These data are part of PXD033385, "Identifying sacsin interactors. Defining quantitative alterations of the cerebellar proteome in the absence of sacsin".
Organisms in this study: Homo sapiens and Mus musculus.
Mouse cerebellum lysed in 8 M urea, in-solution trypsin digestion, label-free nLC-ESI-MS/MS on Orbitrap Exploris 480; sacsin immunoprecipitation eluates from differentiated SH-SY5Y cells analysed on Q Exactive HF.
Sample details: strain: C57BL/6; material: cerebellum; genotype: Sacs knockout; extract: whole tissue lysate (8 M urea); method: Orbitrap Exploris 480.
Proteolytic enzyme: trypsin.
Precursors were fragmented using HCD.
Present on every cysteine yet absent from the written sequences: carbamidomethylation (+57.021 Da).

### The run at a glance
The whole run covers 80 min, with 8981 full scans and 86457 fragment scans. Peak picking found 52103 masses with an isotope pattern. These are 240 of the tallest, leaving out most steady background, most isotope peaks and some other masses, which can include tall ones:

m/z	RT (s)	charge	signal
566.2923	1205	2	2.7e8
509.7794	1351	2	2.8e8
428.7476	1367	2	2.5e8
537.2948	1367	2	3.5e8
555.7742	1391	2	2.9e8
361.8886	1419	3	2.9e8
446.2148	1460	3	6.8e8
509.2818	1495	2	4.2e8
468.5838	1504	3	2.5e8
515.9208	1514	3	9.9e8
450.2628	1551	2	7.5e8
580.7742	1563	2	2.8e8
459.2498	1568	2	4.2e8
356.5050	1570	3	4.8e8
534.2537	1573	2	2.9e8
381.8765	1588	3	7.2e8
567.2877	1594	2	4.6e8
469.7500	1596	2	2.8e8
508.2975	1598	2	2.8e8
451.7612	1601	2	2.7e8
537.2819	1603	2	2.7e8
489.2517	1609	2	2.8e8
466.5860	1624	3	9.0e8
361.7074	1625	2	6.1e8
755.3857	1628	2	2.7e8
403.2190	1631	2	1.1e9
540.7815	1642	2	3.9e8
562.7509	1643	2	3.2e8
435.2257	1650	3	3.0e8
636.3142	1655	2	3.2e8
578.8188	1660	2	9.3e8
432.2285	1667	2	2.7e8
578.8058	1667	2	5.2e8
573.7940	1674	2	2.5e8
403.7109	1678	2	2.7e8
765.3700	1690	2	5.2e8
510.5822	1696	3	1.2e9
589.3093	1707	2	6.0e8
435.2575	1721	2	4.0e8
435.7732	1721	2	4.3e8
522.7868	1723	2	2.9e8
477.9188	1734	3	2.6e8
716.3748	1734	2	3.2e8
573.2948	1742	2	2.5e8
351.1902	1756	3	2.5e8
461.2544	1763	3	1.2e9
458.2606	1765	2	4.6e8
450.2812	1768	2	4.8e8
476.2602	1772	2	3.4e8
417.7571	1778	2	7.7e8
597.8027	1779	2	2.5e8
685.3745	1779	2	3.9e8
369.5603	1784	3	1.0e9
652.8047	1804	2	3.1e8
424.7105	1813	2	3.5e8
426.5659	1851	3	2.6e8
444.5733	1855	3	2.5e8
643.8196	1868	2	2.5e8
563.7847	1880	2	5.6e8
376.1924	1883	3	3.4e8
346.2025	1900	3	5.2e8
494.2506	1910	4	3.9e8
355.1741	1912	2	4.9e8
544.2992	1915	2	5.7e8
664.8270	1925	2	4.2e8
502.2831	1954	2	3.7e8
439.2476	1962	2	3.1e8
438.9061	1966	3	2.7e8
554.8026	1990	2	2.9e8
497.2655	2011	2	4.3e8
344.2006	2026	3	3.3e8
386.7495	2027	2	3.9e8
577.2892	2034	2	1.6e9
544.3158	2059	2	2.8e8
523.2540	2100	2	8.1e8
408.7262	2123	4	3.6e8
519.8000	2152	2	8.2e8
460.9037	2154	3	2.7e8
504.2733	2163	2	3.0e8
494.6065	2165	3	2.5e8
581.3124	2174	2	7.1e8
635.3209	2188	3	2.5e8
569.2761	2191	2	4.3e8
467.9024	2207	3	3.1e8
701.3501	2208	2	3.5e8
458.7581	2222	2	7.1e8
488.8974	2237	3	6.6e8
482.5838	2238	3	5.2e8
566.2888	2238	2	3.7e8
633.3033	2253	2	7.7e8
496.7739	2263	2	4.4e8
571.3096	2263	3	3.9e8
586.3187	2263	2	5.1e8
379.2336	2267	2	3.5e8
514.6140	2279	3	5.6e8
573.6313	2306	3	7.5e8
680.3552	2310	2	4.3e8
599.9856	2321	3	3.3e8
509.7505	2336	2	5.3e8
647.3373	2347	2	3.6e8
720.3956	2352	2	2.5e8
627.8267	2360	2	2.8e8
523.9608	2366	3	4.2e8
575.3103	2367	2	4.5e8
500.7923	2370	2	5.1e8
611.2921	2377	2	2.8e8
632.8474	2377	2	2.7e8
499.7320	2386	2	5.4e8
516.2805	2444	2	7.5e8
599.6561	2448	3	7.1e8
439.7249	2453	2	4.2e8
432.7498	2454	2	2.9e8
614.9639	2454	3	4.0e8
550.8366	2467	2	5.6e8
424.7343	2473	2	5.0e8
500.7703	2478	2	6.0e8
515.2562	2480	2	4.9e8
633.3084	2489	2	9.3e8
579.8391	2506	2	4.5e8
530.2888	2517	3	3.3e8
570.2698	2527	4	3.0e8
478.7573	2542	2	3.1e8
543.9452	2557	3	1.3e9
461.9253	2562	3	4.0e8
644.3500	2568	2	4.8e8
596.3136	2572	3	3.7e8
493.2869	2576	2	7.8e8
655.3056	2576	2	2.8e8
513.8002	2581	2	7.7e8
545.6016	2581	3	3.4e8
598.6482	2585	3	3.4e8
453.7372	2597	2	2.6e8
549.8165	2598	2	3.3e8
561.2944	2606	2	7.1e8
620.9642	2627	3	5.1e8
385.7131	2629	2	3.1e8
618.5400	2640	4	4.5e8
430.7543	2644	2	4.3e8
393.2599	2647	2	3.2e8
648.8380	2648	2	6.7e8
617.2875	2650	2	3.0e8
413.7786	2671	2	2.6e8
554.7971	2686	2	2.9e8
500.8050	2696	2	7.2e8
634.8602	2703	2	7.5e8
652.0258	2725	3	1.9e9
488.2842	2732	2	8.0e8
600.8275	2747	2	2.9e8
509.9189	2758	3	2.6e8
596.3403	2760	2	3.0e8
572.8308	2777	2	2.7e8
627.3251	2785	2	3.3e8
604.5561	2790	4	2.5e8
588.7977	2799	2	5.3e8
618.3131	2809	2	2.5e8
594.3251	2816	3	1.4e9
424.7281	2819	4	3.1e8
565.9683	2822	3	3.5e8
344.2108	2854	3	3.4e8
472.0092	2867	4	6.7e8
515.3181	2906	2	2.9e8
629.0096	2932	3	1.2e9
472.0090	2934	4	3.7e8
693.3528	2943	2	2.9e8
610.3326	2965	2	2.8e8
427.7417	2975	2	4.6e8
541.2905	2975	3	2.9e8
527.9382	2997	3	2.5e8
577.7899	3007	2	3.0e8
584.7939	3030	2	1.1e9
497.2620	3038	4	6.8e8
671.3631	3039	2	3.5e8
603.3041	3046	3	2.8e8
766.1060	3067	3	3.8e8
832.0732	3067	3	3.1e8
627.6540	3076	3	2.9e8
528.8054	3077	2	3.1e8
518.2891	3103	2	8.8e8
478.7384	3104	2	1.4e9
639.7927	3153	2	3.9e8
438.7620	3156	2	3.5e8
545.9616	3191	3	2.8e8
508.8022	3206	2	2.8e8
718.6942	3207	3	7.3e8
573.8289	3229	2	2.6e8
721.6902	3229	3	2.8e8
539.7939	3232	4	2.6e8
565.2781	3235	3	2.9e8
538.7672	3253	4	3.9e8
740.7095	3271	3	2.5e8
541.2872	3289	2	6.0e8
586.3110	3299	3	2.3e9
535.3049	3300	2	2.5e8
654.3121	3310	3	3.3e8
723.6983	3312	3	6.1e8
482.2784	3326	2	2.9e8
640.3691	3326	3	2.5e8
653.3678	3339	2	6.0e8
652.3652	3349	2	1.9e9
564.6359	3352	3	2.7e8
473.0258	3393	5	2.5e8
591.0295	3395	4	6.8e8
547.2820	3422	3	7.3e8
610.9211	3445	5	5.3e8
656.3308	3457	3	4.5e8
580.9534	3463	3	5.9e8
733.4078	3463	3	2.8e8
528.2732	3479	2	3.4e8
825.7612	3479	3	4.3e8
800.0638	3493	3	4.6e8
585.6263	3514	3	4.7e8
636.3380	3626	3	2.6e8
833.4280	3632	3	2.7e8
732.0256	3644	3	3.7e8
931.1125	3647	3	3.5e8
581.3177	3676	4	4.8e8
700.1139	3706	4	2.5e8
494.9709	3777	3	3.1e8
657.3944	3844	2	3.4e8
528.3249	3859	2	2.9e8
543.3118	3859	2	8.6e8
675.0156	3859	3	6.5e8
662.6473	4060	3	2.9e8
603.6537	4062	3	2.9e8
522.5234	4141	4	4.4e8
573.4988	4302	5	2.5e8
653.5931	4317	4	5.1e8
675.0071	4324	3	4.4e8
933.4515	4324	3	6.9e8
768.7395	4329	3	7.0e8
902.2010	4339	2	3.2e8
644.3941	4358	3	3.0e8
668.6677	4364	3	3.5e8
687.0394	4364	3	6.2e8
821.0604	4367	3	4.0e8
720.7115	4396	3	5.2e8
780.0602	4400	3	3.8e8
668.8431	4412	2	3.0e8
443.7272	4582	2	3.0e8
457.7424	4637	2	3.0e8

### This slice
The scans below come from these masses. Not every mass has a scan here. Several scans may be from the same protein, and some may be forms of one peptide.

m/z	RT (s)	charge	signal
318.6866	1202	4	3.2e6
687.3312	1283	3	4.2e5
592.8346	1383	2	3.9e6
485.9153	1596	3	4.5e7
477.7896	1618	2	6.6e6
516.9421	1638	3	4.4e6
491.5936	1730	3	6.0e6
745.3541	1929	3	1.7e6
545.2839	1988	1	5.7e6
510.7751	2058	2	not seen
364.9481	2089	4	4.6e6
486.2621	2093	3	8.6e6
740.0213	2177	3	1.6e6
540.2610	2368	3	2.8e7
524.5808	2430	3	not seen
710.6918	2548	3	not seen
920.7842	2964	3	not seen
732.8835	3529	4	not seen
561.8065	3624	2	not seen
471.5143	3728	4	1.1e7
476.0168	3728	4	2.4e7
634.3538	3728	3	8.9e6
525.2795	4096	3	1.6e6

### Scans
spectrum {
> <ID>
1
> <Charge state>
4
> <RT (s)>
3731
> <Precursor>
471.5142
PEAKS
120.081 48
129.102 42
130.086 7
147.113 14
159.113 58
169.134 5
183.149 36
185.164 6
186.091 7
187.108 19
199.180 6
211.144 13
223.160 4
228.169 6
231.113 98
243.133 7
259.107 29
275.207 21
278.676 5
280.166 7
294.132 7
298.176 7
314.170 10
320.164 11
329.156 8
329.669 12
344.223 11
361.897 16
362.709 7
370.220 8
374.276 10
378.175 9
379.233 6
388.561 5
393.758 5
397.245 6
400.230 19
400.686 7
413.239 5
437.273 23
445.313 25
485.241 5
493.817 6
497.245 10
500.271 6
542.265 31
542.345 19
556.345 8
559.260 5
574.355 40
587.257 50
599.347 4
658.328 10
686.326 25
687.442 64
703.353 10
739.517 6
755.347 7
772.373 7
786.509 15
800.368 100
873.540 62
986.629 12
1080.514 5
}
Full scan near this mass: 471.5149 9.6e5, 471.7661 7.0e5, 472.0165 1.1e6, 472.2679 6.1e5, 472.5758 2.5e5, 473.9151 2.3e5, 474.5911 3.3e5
Matched peaks:
mz,ion
147.11,y1 +K
275.21,y2 +K
374.28,y3 +V
445.31,y4 +A
223.16,y4++
574.36,y5 +E
687.44,y6 +L
344.22,y6++
786.51,y7 +V
393.76,y7++
873.54,y8 +S
437.27,y8++
986.63,y9 +L
493.82,y9++
542.35,y10++ +P
361.90,y10+++
259.11,b2 +(-18.01)-EF
587.26,b5 +GDR
294.13,b5++
686.33,b6 +V
800.37,b7 +N
400.69,b7++
129.10,y1-H2O
130.09,y1-NH3
556.35,y5-H2O
278.68,y5-H2O++
497.25,b9-NH3++
1080.51,b10-NH3
231.11,a2
559.26,a5
658.33,a6
772.37,a7
159.11,internal SV-CO
183.15,internal PL-CO
187.11,internal SV
211.14,internal PL
228.17,internal VK
243.13,internal LE
280.17,internal PLS-H2O
298.18,internal PLS
314.17,internal LEA
329.16,internal GDR
370.22,internal RVN
397.25,internal PLSV
413.24,internal VLEA
120.08,imm. F
Best candidate: (-18.01)-EFGDRVNPLSVLEAVKK
Conf.: likely
Source protein: Peroxiredoxin-like 2A (Prxl2a, Q9CYH2), if the peptide is right

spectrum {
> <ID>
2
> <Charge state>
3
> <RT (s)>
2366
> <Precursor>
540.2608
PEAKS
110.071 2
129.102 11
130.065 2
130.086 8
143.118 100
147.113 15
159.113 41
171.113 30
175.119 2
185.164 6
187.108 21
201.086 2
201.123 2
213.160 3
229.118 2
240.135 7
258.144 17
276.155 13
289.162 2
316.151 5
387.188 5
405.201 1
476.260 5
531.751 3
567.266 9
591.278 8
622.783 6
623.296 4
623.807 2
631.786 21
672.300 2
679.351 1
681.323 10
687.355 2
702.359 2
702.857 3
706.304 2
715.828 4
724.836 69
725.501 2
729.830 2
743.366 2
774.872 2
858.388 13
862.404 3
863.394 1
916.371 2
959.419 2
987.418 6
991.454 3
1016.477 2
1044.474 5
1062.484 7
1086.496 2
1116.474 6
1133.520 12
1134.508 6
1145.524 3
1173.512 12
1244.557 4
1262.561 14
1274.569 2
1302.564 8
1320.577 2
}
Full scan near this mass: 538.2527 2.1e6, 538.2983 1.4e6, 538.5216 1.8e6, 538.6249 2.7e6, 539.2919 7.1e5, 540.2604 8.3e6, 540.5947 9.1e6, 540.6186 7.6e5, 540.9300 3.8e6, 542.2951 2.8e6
Matched peaks:
mz,ion
147.11,y1 +K
276.16,y2 +E
405.20,y3 +E
591.28,y4 +W
706.30,y5 +D
862.40,y6 +R
991.45,y7 +E
1062.48,y8 +A
531.75,y8++
1133.52,y9 +A
567.27,y9++
1262.56,y10 +E
631.79,y10++
681.32,y11++ +V
724.84,y12++ +S
171.11,b2 +AV
258.14,b3 +S
129.10,y1-H2O
130.09,y1-NH3
387.19,y3-H2O
1044.47,y8-H2O
1244.56,y10-H2O
622.78,y10-H2O++
715.83,y12-H2O++
240.14,b3-H2O
143.12,a2
159.11,internal VS-CO
187.11,internal VS
201.09,internal EA
201.12,internal VE-CO
229.12,internal VE
316.15,internal SVE
Best candidate: AVSVEAAERDWEEK
Conf.: near certain
Source protein: SRC kinase signaling inhibitor 1 (Srcin1, Q9QWI6)

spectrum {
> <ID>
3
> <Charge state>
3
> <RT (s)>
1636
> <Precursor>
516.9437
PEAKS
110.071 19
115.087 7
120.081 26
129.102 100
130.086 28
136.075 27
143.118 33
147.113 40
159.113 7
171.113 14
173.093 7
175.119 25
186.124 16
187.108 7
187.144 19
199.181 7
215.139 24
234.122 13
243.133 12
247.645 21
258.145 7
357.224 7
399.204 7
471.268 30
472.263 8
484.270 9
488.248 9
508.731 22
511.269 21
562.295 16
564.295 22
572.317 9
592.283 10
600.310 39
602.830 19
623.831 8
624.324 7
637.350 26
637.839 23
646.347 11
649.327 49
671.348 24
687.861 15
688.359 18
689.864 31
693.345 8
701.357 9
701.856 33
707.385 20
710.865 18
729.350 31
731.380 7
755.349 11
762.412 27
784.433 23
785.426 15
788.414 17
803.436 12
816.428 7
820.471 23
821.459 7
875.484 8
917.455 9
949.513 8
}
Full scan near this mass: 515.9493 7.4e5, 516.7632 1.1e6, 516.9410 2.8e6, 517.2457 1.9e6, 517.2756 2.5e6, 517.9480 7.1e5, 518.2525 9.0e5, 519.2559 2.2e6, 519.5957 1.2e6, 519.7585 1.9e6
Matched peaks:
mz,ion
147.11,y1 +K
707.39,y5
820.47,y6 +L
949.51,y7 +E
357.22,b3 +RLS
471.27,b4 +N
600.31,b5 +E
729.35,b6 +E
564.30,b9++ +LER
701.86,b11++ +FQ
129.10,y1-H2O
130.09,y1-NH3
258.15,y2-NH3
803.44,y6-NH3
687.86,y11-H2O++
693.35,b11-NH3++
572.32,a5
701.36,a6
511.27,parent-NH3+++
120.08,imm. F
688.36,y11-H2O++ isotope
Best candidate: RLSNEELERFQK
Conf.: near certain
Source protein: Isoleucine--tRNA ligase, cytoplasmic (Iars1, Q8BU30)

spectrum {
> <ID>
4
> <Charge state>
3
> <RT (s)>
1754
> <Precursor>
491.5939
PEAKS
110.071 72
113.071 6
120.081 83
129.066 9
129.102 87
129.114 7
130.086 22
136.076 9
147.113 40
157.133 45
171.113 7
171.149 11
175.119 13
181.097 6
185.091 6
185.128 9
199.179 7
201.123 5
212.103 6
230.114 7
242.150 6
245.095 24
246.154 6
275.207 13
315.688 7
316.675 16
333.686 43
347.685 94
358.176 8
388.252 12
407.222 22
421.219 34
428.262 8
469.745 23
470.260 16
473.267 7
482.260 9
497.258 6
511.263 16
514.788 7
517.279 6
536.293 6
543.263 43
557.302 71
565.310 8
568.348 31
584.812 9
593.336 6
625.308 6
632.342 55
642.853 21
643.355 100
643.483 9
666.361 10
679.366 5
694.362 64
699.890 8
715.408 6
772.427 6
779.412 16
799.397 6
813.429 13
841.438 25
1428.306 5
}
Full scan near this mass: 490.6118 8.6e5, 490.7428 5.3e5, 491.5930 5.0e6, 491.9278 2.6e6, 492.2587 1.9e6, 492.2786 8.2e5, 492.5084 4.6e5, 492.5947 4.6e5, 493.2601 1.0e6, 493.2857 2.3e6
Matched peaks:
mz,ion
147.11,y1 +K
388.25,y3 +LQ
632.34,y5 +PM(+15.99)
316.68,y5++
779.41,y6 +F
428.26,b4
557.30,b5 +E
694.36,b6 +H
347.69,b6++
841.44,b7 +F
421.22,b7++
469.75,b8++ +P
543.26,b9++ +M(+15.99)
129.10,y1-H2O
130.09,y1-NH3
517.28,y4-H2O
568.35,y5-CH4SO
715.41,y6-CH4SO
470.26,parent-CH4SO+++
157.13,internal AL-CO
185.13,internal AL
242.15,internal LQ
245.10,internal PM(+15.99)
110.07,imm. H
120.08,imm. F
129.11,imm. R
Best candidate: SRALEHFPM(+15.99)LQK
Conf.: near certain
Source protein: Glycerol-3-phosphate dehydrogenase, mitochondrial (Gpd2, Q64521)

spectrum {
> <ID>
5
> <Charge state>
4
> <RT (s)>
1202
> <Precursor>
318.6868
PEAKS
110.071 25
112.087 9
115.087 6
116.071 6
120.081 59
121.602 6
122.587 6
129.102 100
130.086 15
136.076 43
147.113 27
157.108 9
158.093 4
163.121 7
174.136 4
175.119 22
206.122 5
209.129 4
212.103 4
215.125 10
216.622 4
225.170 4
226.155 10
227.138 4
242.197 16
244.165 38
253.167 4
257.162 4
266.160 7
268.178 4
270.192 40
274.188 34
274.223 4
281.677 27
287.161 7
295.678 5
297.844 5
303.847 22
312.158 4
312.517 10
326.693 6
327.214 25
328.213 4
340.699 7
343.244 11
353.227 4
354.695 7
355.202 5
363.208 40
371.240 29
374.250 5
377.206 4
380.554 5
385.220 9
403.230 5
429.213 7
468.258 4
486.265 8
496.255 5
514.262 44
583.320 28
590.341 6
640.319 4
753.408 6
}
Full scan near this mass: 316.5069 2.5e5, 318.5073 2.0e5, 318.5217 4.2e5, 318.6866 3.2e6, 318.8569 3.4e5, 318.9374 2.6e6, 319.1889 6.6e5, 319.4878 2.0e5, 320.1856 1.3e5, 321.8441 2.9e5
Matched peaks:
mz,ion
147.11,y1 +K
244.17,y2 +P
122.59,y2++
303.85,y7+++
266.16,b2 +HK
363.21,b3 +P
590.34,b5 +NI
295.68,b5++
753.41,b6 +Y
377.21,b6++
129.10,y1-H2O
130.09,y1-NH3
226.16,y2-H2O
227.14,y2-NH3
287.16,b5-NH3++
110.07,imm. H
120.08,imm. F
136.08,imm. Y
Best candidate: HKPNIYFKPK
Conf.: near certain
Source protein: Developmentally-regulated GTP-binding protein 2 (Drg2, Q9QXB9)

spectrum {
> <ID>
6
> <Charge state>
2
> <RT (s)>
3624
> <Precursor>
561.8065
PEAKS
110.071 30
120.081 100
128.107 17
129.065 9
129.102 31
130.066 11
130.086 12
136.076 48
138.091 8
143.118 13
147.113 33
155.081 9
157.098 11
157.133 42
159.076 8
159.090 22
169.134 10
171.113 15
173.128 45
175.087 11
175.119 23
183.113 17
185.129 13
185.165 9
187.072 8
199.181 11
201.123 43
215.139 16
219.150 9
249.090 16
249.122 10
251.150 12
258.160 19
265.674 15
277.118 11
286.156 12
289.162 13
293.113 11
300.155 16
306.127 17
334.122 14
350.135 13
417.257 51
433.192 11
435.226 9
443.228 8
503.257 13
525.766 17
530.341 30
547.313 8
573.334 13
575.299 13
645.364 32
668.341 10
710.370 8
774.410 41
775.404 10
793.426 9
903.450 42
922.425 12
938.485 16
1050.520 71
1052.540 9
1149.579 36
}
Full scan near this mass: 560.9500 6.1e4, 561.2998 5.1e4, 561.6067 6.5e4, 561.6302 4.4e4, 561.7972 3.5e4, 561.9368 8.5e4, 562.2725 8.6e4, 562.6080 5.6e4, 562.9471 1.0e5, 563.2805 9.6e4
Matched peaks: none
Best candidate: unassigned
Several fragments fit a peptide of similar m/z: VTM(+15.99)WVFEEDIGGRK, 3+, precursor 561.61. Ions: y1 147.11, b2 201.12, y4 417.26, y5 530.34, y6 645.36, y7 774.41, y8 903.45, y9 1050.52

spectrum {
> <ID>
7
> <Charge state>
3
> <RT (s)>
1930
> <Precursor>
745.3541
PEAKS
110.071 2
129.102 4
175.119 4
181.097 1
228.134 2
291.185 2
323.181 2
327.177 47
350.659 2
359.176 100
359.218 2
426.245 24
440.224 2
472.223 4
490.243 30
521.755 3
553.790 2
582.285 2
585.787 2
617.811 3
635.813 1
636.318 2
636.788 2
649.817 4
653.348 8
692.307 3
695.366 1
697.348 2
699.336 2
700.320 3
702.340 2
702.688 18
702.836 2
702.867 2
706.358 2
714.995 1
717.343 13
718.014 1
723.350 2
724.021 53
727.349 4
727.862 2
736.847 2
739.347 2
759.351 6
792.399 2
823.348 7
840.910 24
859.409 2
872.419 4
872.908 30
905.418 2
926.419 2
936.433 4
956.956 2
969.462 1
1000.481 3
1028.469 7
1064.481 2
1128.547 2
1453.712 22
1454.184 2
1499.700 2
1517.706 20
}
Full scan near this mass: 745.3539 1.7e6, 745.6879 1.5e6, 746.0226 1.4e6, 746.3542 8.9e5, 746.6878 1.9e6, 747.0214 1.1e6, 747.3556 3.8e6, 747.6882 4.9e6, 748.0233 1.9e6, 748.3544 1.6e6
Matched peaks:
mz,ion
175.12,y1 +R
490.24,y4 +PAM(+15.99)
692.31,y6 +SD
823.35,y7 +M
936.43,y8 +I
1064.48,y9 +Q
1517.71,y13
759.35,y13++
717.34,b6
359.18,b6++
472.22,b8++ +PE
521.76,b9++ +V
585.79,b10++ +Q
649.82,b11++ +Q
706.36,b12++ +I
872.91,b15++ +MSD
956.96,b17++ +PA
426.25,y4-CH4SO
1000.48,y9-CH4SO
1128.55,y10-CH4SO
1453.71,y13-CH4SO
1499.70,y13-H2O
653.35,b6-CH4SO
699.34,b6-H2O
700.32,b6-NH3
350.66,b6-NH3++
926.42,b8-NH3
697.35,b12-H2O++
724.02,parent-CH4SO+++
739.35,parent-H2O+++
228.13,internal VQ
582.29,internal PEVQQ
Best candidate: RRAM(+15.99)ADPEVQQIMSDPAM(+15.99)R
Conf.: near certain
Source protein: Stress-induced-phosphoprotein 1 (Stip1, Q60864)

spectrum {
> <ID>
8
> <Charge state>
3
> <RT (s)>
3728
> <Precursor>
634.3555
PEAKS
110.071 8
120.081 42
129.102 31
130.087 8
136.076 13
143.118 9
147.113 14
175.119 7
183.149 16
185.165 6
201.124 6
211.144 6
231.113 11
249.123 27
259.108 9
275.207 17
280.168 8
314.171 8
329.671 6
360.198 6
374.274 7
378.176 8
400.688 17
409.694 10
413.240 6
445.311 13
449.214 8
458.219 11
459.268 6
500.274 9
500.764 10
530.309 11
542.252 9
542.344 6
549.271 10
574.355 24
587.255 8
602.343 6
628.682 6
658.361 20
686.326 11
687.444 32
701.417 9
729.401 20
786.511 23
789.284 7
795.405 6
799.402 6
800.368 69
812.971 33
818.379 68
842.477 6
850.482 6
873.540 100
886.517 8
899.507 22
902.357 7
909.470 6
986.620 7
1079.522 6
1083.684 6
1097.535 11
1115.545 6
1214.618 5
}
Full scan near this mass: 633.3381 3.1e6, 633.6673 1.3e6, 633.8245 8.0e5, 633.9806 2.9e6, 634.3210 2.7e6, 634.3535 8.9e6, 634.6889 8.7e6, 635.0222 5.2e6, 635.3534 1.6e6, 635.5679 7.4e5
Matched peaks:
mz,ion
147.11,y1 +K
275.21,y2 +K
374.27,y3 +V
445.31,y4 +A
574.36,y5 +E
687.44,y6 +L
786.51,y7 +V
873.54,y8 +S
986.62,y9 +L
1083.68,y10 +P
542.34,y10++
812.97,y15++
886.52,y16++ +F
818.38,b7
409.69,b7++
458.22,b8++ +P
1115.55,b10 +LS
1214.62,b11 +V
129.10,y1-H2O
130.09,y1-NH3
259.11,b2-H2O
587.26,b5-H2O
686.33,b6-H2O
800.37,b7-H2O
400.69,b7-H2O++
449.21,b8-H2O++
1097.54,b10-H2O
549.27,b10-H2O++
249.12,a2
628.68,parent-NH3+++
183.15,internal PL-CO
201.12,internal LS
211.14,internal PL
314.17,internal LEA
413.24,internal VLEA
120.08,imm. F
Best candidate: EFGDRVNPLSVLEAVKK
Conf.: near certain
Source protein: Peroxiredoxin-like 2A (Prxl2a, Q9CYH2)
Probably co-isolated: NEEDATELVGLAQAVNAR, 3+, precursor 633.99. Ions: y1 175.12, y3 360.20, y4 459.27, y6 658.36, y7 729.40, b7 789.28, y9 899.51

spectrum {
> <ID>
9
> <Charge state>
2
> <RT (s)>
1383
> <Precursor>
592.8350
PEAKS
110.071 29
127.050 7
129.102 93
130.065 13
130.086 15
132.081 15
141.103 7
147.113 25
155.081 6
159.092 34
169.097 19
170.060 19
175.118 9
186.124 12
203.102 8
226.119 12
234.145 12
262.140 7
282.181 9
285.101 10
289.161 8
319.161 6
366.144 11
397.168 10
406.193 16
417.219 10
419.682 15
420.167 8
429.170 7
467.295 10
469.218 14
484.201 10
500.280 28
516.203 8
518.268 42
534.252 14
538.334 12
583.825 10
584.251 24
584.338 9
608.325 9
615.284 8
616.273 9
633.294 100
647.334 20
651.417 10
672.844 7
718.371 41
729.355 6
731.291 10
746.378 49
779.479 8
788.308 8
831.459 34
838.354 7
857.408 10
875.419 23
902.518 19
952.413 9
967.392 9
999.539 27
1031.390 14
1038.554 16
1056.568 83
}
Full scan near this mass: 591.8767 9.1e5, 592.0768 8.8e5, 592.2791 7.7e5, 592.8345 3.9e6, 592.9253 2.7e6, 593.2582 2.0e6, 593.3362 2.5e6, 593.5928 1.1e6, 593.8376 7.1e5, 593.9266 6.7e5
Matched peaks:
mz,ion
147.11,y1 +K
262.14,y2 +D
319.16,y3 +G
406.19,y4 +S
534.25,y5 +Q
647.33,y6 +I
718.37,y7 +A
831.46,y8 +L
999.54,y10 +PA
500.28,y10++
1056.57,y11 +G
186.12,b2 +KG
467.30,b5 +PAL
538.33,b6 +A
651.42,b7 +I
779.48,b8 +Q
1038.55,b11 +SGD
129.10,y1-H2O
130.09,y1-NH3
169.10,b2-NH3
583.83,parent-H2O++
226.12,internal GPA
282.18,internal PAL
Best candidate: KGPALAIQSGDK
Conf.: near certain
Source protein: RNA-binding protein 14 (Rbm14, Q8C2Q3)
Probably co-isolated: HM(+15.99)ALDM(+15.99)GNEIDTQNR, 3+, precursor 592.93. Ions: y1 175.12, b2 285.10, y2 289.16, y3 417.22, y4 518.27, b5 584.25, y5 633.29, y6 746.38, b7 788.31, y7 875.42, b9 1031.39

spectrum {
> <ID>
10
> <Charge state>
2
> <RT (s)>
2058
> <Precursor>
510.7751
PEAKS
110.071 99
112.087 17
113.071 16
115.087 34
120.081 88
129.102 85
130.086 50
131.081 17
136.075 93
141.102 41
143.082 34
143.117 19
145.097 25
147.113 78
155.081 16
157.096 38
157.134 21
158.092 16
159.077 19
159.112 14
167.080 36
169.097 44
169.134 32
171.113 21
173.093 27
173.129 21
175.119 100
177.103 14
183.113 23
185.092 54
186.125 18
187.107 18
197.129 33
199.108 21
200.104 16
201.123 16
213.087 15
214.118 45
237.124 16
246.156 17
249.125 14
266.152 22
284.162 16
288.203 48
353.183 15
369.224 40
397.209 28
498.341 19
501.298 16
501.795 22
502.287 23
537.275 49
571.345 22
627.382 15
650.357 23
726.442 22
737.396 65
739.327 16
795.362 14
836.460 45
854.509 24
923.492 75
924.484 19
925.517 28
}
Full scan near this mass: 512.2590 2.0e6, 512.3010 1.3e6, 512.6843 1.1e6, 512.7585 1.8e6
Matched peaks:
mz,ion
175.12,y1 +R
537.28,y5
650.36,y6 +L
737.40,y7 +S
836.46,y8 +V
923.49,y9 +S
185.09,b2 +PS
284.16,b3 +V
158.09,y1-NH3
167.08,b2-H2O
266.15,b3-H2O
353.18,b4-H2O
157.10,a2
200.10,internal GAA
112.09,imm. R-NH3
136.08,imm. Y
Best candidate: PSVSLGAAYR
Conf.: near certain
Source protein: RNA-binding protein 14 (Rbm14, Q8C2Q3)

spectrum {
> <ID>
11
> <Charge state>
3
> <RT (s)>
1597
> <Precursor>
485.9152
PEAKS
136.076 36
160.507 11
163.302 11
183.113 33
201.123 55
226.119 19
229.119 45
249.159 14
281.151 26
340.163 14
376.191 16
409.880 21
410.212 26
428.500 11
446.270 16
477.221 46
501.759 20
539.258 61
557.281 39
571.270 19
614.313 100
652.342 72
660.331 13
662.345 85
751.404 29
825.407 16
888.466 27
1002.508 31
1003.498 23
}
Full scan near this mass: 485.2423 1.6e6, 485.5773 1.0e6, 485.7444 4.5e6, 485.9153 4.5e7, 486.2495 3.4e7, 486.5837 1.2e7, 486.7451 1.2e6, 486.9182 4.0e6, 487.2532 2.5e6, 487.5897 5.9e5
Matched peaks:
mz,ion
376.19,y3 +SNR
539.26,y4 +Y
652.34,y5 +L
751.40,y6 +V
888.47,y7 +H
1002.51,y8 +N
501.76,y8++
614.31,y10++ +PQ
409.88,y10+++
229.12,b2 +LD
557.28,y9-NH3++
201.12,a2
226.12,internal PQ
340.16,internal PQN
477.22,internal PQNH
136.08,imm. Y
410.21,y10+++ isotope
Best candidate: LDPQNHVLYSNR
Conf.: near certain
Source protein: Stress-induced-phosphoprotein 1 (Stip1, Q60864)

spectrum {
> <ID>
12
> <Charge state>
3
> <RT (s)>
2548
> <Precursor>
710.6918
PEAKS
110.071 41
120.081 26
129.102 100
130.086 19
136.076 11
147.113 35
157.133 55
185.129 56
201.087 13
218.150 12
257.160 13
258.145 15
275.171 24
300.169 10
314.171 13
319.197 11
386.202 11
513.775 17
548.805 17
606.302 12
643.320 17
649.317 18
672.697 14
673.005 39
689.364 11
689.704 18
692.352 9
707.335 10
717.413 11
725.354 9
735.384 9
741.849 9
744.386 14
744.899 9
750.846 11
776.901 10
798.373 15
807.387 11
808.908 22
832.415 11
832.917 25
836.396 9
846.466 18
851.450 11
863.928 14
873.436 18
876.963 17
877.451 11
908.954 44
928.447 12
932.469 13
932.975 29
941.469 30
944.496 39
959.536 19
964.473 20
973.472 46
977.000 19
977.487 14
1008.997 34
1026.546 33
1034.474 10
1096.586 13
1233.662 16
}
Matched peaks:
mz,ion
147.11,y1 +K
275.17,y2 +Q
717.41,y6
846.47,y7 +E
959.54,y8 +L
1096.59,y9 +H
548.81,y9++
1233.66,y10 +H
735.38,y12++ +HV
808.91,y13++ +M(+15.99)
873.44,y14++ +E
908.95,y15++ +A
606.30,y15+++
973.47,y16++ +E
649.32,y16+++
1009.00,y17++ +A
185.13,b2 +LA
314.17,b3 +E
1034.47,b9
707.34,b12++ +HLE
750.85,b13++ +S
807.39,b14++ +L
863.93,b15++ +L
928.45,b16++ +E
129.10,y1-H2O
130.09,y1-NH3
257.16,y2-H2O
258.15,y2-NH3
386.20,y3-H2O
941.47,y16-CH4SO++
964.47,y16-H2O++
977.00,y17-CH4SO++
741.85,b13-H2O++
798.37,b14-H2O++
157.13,a2
689.36,parent-CH4SO+++
201.09,internal AE
110.07,imm. H
689.70,parent-CH4SO+++ isotope
Best candidate: LAEAEM(+15.99)HVHHLESLLEQK
Conf.: near certain
Source protein: ELKS/Rab6-interacting/CAST family member 1 (Erc1, Q99MI1)

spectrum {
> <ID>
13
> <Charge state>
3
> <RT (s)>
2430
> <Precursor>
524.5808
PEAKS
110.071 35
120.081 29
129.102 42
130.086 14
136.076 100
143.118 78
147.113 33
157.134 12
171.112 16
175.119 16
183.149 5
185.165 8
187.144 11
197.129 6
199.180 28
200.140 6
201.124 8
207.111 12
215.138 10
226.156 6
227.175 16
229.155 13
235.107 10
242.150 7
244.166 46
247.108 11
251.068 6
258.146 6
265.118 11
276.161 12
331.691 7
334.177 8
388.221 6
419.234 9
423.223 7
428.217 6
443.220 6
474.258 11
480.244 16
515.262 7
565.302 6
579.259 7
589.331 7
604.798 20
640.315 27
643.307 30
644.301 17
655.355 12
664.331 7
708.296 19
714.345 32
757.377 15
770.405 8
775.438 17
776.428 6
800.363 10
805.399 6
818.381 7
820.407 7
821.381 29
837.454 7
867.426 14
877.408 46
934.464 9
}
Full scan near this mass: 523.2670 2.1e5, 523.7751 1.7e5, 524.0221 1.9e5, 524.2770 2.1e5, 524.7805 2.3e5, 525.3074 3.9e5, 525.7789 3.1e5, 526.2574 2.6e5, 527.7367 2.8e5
Matched peaks:
mz,ion
175.12,y1 +R
331.69,y5++
474.26,y8++ +AVD
604.80,y10++ +CT
640.32,y11++ +A
265.12,a2
136.08,imm. Y
Best candidate: EYACTAVDMISRR
Conf.: very likely
Source protein: Glycerol-3-phosphate dehydrogenase, mitochondrial (Gpd2, Q64521)

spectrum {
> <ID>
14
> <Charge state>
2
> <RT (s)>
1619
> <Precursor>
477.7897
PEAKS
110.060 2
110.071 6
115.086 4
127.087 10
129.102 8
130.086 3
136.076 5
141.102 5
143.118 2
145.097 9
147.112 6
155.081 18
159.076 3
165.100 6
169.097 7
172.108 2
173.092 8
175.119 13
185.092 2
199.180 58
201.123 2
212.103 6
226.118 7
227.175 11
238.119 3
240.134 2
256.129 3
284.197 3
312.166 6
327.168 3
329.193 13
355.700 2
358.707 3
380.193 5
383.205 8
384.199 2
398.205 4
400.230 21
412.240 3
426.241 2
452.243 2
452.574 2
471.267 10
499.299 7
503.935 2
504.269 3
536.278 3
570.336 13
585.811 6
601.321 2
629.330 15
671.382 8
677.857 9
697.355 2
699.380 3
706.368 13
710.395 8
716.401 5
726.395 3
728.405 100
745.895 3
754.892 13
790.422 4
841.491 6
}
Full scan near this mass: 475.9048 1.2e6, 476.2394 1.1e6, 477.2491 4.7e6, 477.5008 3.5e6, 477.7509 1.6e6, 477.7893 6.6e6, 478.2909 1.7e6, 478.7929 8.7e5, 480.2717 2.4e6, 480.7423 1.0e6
Matched peaks:
mz,ion
175.12,y1 +R
400.23,y3 +PQ
499.30,y4 +V
570.34,y5 +A
671.38,y6 +T
728.41,y7 +G
841.49,y8 +I
227.18,b2 +LI
284.20,b3 +G
383.21,y3-NH3
710.40,y7-H2O
355.70,y7-H2O++
412.24,y8-H2O++
199.18,a2
145.10,internal TA-CO
155.08,internal TA-H2O
159.08,internal GT
173.09,internal TA
226.12,internal PQ
Best candidate: LIGTAVPQR
Conf.: near certain
Source protein: Microtubule-associated protein RP/EB family member 3 (Mapre3, Q6PER3)

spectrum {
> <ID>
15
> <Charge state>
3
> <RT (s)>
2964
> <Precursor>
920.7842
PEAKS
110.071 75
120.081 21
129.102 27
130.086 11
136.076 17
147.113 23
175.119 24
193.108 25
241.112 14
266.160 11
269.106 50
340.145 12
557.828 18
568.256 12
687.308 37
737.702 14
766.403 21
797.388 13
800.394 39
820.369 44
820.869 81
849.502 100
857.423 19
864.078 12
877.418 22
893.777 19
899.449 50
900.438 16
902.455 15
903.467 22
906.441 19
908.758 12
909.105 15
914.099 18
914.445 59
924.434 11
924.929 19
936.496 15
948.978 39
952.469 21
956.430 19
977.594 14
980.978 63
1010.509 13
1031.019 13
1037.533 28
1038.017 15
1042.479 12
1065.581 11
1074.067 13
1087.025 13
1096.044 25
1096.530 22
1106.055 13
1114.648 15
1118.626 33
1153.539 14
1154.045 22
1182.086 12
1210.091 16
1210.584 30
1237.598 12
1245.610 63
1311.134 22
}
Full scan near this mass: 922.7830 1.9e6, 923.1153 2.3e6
Matched peaks:
mz,ion
175.12,y1 +R
849.50,y7
977.59,y8 +K
1114.65,y9 +H
557.83,y9++
797.39,y13++
952.47,y16++ +PNV
980.98,y17++ +G
1037.53,y18++ +I
1106.06,y19++ +H
864.08,y22+++ +TYD
687.31,b6
800.39,b7 +I
857.42,b8 +G
956.43,b17++
948.98,y17-CH4SO++
899.45,parent-CH4SO+++
110.07,imm. H
120.08,imm. F
136.08,imm. Y
Best candidate: VATYDHIGPNVCM(+15.99)GDHKPVFLAFR
Conf.: very likely
Source protein: Inositol polyphosphate-5-phosphatase A (Inpp5a, Q7TNC9)

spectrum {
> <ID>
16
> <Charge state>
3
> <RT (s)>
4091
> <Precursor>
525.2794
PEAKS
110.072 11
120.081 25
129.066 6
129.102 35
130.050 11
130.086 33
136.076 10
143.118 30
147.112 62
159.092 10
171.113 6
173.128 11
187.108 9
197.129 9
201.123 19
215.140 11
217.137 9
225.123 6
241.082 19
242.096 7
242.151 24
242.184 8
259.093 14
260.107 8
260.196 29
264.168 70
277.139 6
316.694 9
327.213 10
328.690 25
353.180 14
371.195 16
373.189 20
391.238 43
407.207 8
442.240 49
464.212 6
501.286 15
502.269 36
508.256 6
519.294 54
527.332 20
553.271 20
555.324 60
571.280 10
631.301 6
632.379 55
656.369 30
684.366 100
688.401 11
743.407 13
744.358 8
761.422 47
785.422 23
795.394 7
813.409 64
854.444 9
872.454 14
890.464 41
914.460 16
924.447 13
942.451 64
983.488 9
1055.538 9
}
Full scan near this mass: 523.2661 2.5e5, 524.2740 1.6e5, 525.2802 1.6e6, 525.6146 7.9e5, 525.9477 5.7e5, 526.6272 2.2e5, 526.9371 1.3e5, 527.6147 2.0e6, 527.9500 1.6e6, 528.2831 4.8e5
Matched peaks:
mz,ion
147.11,y1 +K
260.20,y2 +L
391.24,y3 +M
519.29,y4 +Q
632.38,y5 +I
316.69,y5++
761.42,y6 +E
890.46,y7 +E
171.11,b2 +GL
327.21,b3 +R
442.24,b4 +D
555.32,b5 +L
684.37,b6 +E
813.41,b7 +E
407.21,b7++
942.45,b8 +E
1055.54,b9 +I
129.10,y1-H2O
130.09,y1-NH3
242.18,y2-H2O
501.29,y4-H2O
502.27,y4-NH3
743.41,y6-H2O
872.45,y7-H2O
795.39,b7-H2O
924.45,b8-H2O
143.12,a2
527.33,a5
656.37,a6
914.46,a8
241.08,internal EE-H2O
242.15,internal IQ
259.09,internal EE
260.11,internal QM
353.18,internal EIQ-H2O
371.20,internal EIQ
373.19,internal IQM
Best candidate: GLRDLEEEIQMLK
Conf.: near certain
Source protein: ELKS/Rab6-interacting/CAST family member 1 (Erc1, Q99MI1)

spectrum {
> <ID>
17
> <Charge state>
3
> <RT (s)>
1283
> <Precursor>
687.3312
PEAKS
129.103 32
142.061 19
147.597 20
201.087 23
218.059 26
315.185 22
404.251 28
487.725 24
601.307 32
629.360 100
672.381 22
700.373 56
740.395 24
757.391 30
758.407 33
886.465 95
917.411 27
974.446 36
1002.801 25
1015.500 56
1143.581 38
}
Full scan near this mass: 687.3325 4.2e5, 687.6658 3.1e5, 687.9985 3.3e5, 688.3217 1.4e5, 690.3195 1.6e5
Matched peaks:
mz,ion
404.25,y4
629.36,y6 +PQ
315.19,y6++
758.41,y7 +E
886.47,y9 +GA
1015.50,y10 +E
1143.58,y12 +GA
601.31,b5
700.37,b6 +V
757.39,b7 +G
917.41,b8 +C
974.45,b9 +G
487.73,b9++
129.10,y1-H2O
740.40,y7-H2O
672.38,a6
201.09,internal AE
218.06,internal GC
Best candidate: TRQNTVGCGAEGAEPQGVTK
Conf.: near certain
Source protein: Fructosamine-3-kinase (Fn3k, Q9ER35)

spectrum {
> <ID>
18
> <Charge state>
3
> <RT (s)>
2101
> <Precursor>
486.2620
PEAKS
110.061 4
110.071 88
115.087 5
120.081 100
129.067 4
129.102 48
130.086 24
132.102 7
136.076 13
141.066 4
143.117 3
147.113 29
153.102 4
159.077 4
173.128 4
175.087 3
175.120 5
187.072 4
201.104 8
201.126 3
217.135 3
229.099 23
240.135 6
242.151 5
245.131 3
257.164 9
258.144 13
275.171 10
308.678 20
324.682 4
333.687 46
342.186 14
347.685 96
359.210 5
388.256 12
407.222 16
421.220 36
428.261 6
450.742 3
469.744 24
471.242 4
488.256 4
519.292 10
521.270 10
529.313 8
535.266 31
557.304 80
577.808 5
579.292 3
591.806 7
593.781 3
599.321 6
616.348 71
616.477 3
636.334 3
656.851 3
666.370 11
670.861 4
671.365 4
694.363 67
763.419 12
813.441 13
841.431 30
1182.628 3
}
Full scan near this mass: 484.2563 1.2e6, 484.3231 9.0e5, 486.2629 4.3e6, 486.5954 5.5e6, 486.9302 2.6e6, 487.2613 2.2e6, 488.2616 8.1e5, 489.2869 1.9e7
Compared with scan 4, this peptide measures about 16.00 Da lighter. Shared peaks include that scan's b5, b6, b6++, b7, b7++, b8++, y1 and y3. Shifted by that mass, divided by the ion's charge: scan 4's b9++ to 535.27, y5 to 616.35, y5++ to 308.68, y6 to 763.42.
Matched peaks:
mz,ion
147.11,y1 +K
275.17,y2 +Q
388.26,y3 +L
519.29,y4 +M
616.35,y5 +P
308.68,y5++
763.42,y6 +F
450.74,y7++ +H
428.26,b4
557.30,b5 +E
694.36,b6 +H
347.69,b6++
841.43,b7 +F
421.22,b7++
469.74,b8++ +P
535.27,b9++ +M
591.81,b10++ +L
129.10,y1-H2O
130.09,y1-NH3
258.14,y2-NH3
599.32,y5-NH3
529.31,a5
666.37,a6
813.44,a7
201.10,internal PM-CO
217.14,internal FP-CO
229.10,internal PM
242.15,internal LQ
245.13,internal FP
342.19,internal PML
110.07,imm. H
120.08,imm. F
Best candidate: SRALEHFPMLQK
Conf.: near certain
Source protein: Glycerol-3-phosphate dehydrogenase, mitochondrial (Gpd2, Q64521)

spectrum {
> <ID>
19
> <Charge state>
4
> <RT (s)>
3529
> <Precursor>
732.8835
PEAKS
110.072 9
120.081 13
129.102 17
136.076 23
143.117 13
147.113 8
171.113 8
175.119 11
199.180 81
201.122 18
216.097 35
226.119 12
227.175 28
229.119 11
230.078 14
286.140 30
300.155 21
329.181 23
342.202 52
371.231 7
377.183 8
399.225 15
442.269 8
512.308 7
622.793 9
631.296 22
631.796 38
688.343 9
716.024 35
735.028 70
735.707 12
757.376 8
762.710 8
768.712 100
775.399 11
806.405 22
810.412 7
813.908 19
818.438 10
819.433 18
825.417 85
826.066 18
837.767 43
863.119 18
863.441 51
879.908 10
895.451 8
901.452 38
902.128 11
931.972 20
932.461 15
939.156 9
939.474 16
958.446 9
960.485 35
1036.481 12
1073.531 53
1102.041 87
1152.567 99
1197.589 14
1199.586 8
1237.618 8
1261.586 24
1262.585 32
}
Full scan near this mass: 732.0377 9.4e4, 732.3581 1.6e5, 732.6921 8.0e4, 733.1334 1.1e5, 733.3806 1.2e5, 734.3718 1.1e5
Matched peaks: none
Best candidate: no reliable match

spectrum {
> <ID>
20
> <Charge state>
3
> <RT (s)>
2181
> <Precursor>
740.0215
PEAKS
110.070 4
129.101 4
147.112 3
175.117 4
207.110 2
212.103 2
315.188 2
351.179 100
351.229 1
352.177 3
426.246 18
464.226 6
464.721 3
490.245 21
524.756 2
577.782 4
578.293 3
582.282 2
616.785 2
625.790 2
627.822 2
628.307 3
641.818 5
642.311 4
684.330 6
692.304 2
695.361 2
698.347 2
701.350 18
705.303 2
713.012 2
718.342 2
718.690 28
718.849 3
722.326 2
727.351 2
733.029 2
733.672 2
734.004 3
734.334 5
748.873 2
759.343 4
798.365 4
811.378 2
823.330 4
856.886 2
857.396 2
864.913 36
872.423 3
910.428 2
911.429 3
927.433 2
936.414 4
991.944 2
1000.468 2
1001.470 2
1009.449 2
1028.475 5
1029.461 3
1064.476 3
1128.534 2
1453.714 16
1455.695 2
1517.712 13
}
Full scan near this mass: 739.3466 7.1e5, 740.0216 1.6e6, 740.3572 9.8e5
Relative to scan 7, this peptide measures about 16.00 Da lighter. Shared peaks include that scan's y1, y4, y6, y7, y8, y9 and y13. Shifted by that mass, divided by the ion's charge: scan 7's b6 to 701.35, b6++ to 351.18, b8++ to 464.23, b10++ to 577.78, b11++ to 641.82.
Matched peaks:
mz,ion
175.12,y1 +R
490.25,y4 +PAM(+15.99)
692.30,y6 +SD
823.33,y7 +M
936.41,y8 +I
1064.48,y9 +Q
1517.71,y13
701.35,b6
351.18,b6++
927.43,b8 +PE
464.23,b8++
577.78,b10++ +VQ
641.82,b11++ +Q
864.91,b15++
426.25,y4-CH4SO
628.31,y6-CH4SO
759.34,y7-CH4SO
872.42,y8-CH4SO
1453.71,y13-CH4SO
684.33,b6-NH3
910.43,b8-NH3
718.69,parent-CH4SO+++
734.00,parent-H2O+++
734.33,parent-NH3+++
911.43,b8-NH3 isotope
Best candidate: RRAMADPEVQQIMSDPAM(+15.99)R
Conf.: very likely
Source protein: Stress-induced-phosphoprotein 1 (Stip1, Q60864)

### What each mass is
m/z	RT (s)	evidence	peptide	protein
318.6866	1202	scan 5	HKPNIYFKPK	Drg2
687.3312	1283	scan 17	TRQNTVGCGAEGAEPQGVTK	Fn3k
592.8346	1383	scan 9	KGPALAIQSGDK	Rbm14
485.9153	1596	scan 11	LDPQNHVLYSNR	Stip1
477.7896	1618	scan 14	LIGTAVPQR	Mapre3
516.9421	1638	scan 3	RLSNEELERFQK	Iars1
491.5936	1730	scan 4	SRALEHFPM(+15.99)LQK	Gpd2
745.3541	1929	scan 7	RRAM(+15.99)ADPEVQQIMSDPAM(+15.99)R	Stip1
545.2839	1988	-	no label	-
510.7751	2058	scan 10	PSVSLGAAYR	Rbm14
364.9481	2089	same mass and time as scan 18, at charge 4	SRALEHFPMLQK	Gpd2
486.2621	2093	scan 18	SRALEHFPMLQK	Gpd2
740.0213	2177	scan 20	RRAMADPEVQQIMSDPAM(+15.99)R	Stip1
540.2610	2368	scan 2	AVSVEAAERDWEEK	Srcin1
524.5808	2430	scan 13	EYACTAVDMISRR	Gpd2
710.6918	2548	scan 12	LAEAEM(+15.99)HVHHLESLLEQK	Erc1
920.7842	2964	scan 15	VATYDHIGPNVCM(+15.99)GDHKPVFLAFR	Inpp5a
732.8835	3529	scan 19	no label	-
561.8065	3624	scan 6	no label	-
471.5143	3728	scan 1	(-18.01)-EFGDRVNPLSVLEAVKK (uncertain)	Prxl2a, if the peptide is right
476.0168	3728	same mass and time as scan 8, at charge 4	EFGDRVNPLSVLEAVKK	Prxl2a
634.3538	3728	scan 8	EFGDRVNPLSVLEAVKK	Prxl2a
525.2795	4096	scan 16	GLRDLEEEIQMLK	Erc1

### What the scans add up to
- Scans 4, 13 and 18: 2 peptides of Glycerol-3-phosphate dehydrogenase, mitochondrial (Gpd2, Q64521). These scans cover residues 198-209 and 543-555 of its 727 residues.
- Scans 7, 11 and 20: 2 peptides of Stress-induced-phosphoprotein 1 (Stip1, Q60864). These scans cover residues 33-44 and 487-505 of its 543 residues.
- Scans 9 and 10: 2 peptides of RNA-binding protein 14 (Rbm14, Q8C2Q3). These scans cover residues 153-164 and 241-250 of its 669 residues.
- Scans 12 and 16: 2 peptides of ELKS/Rab6-interacting/CAST family member 1 (Erc1, Q99MI1). These scans cover residues 336-353 and 397-409 of its 1120 residues.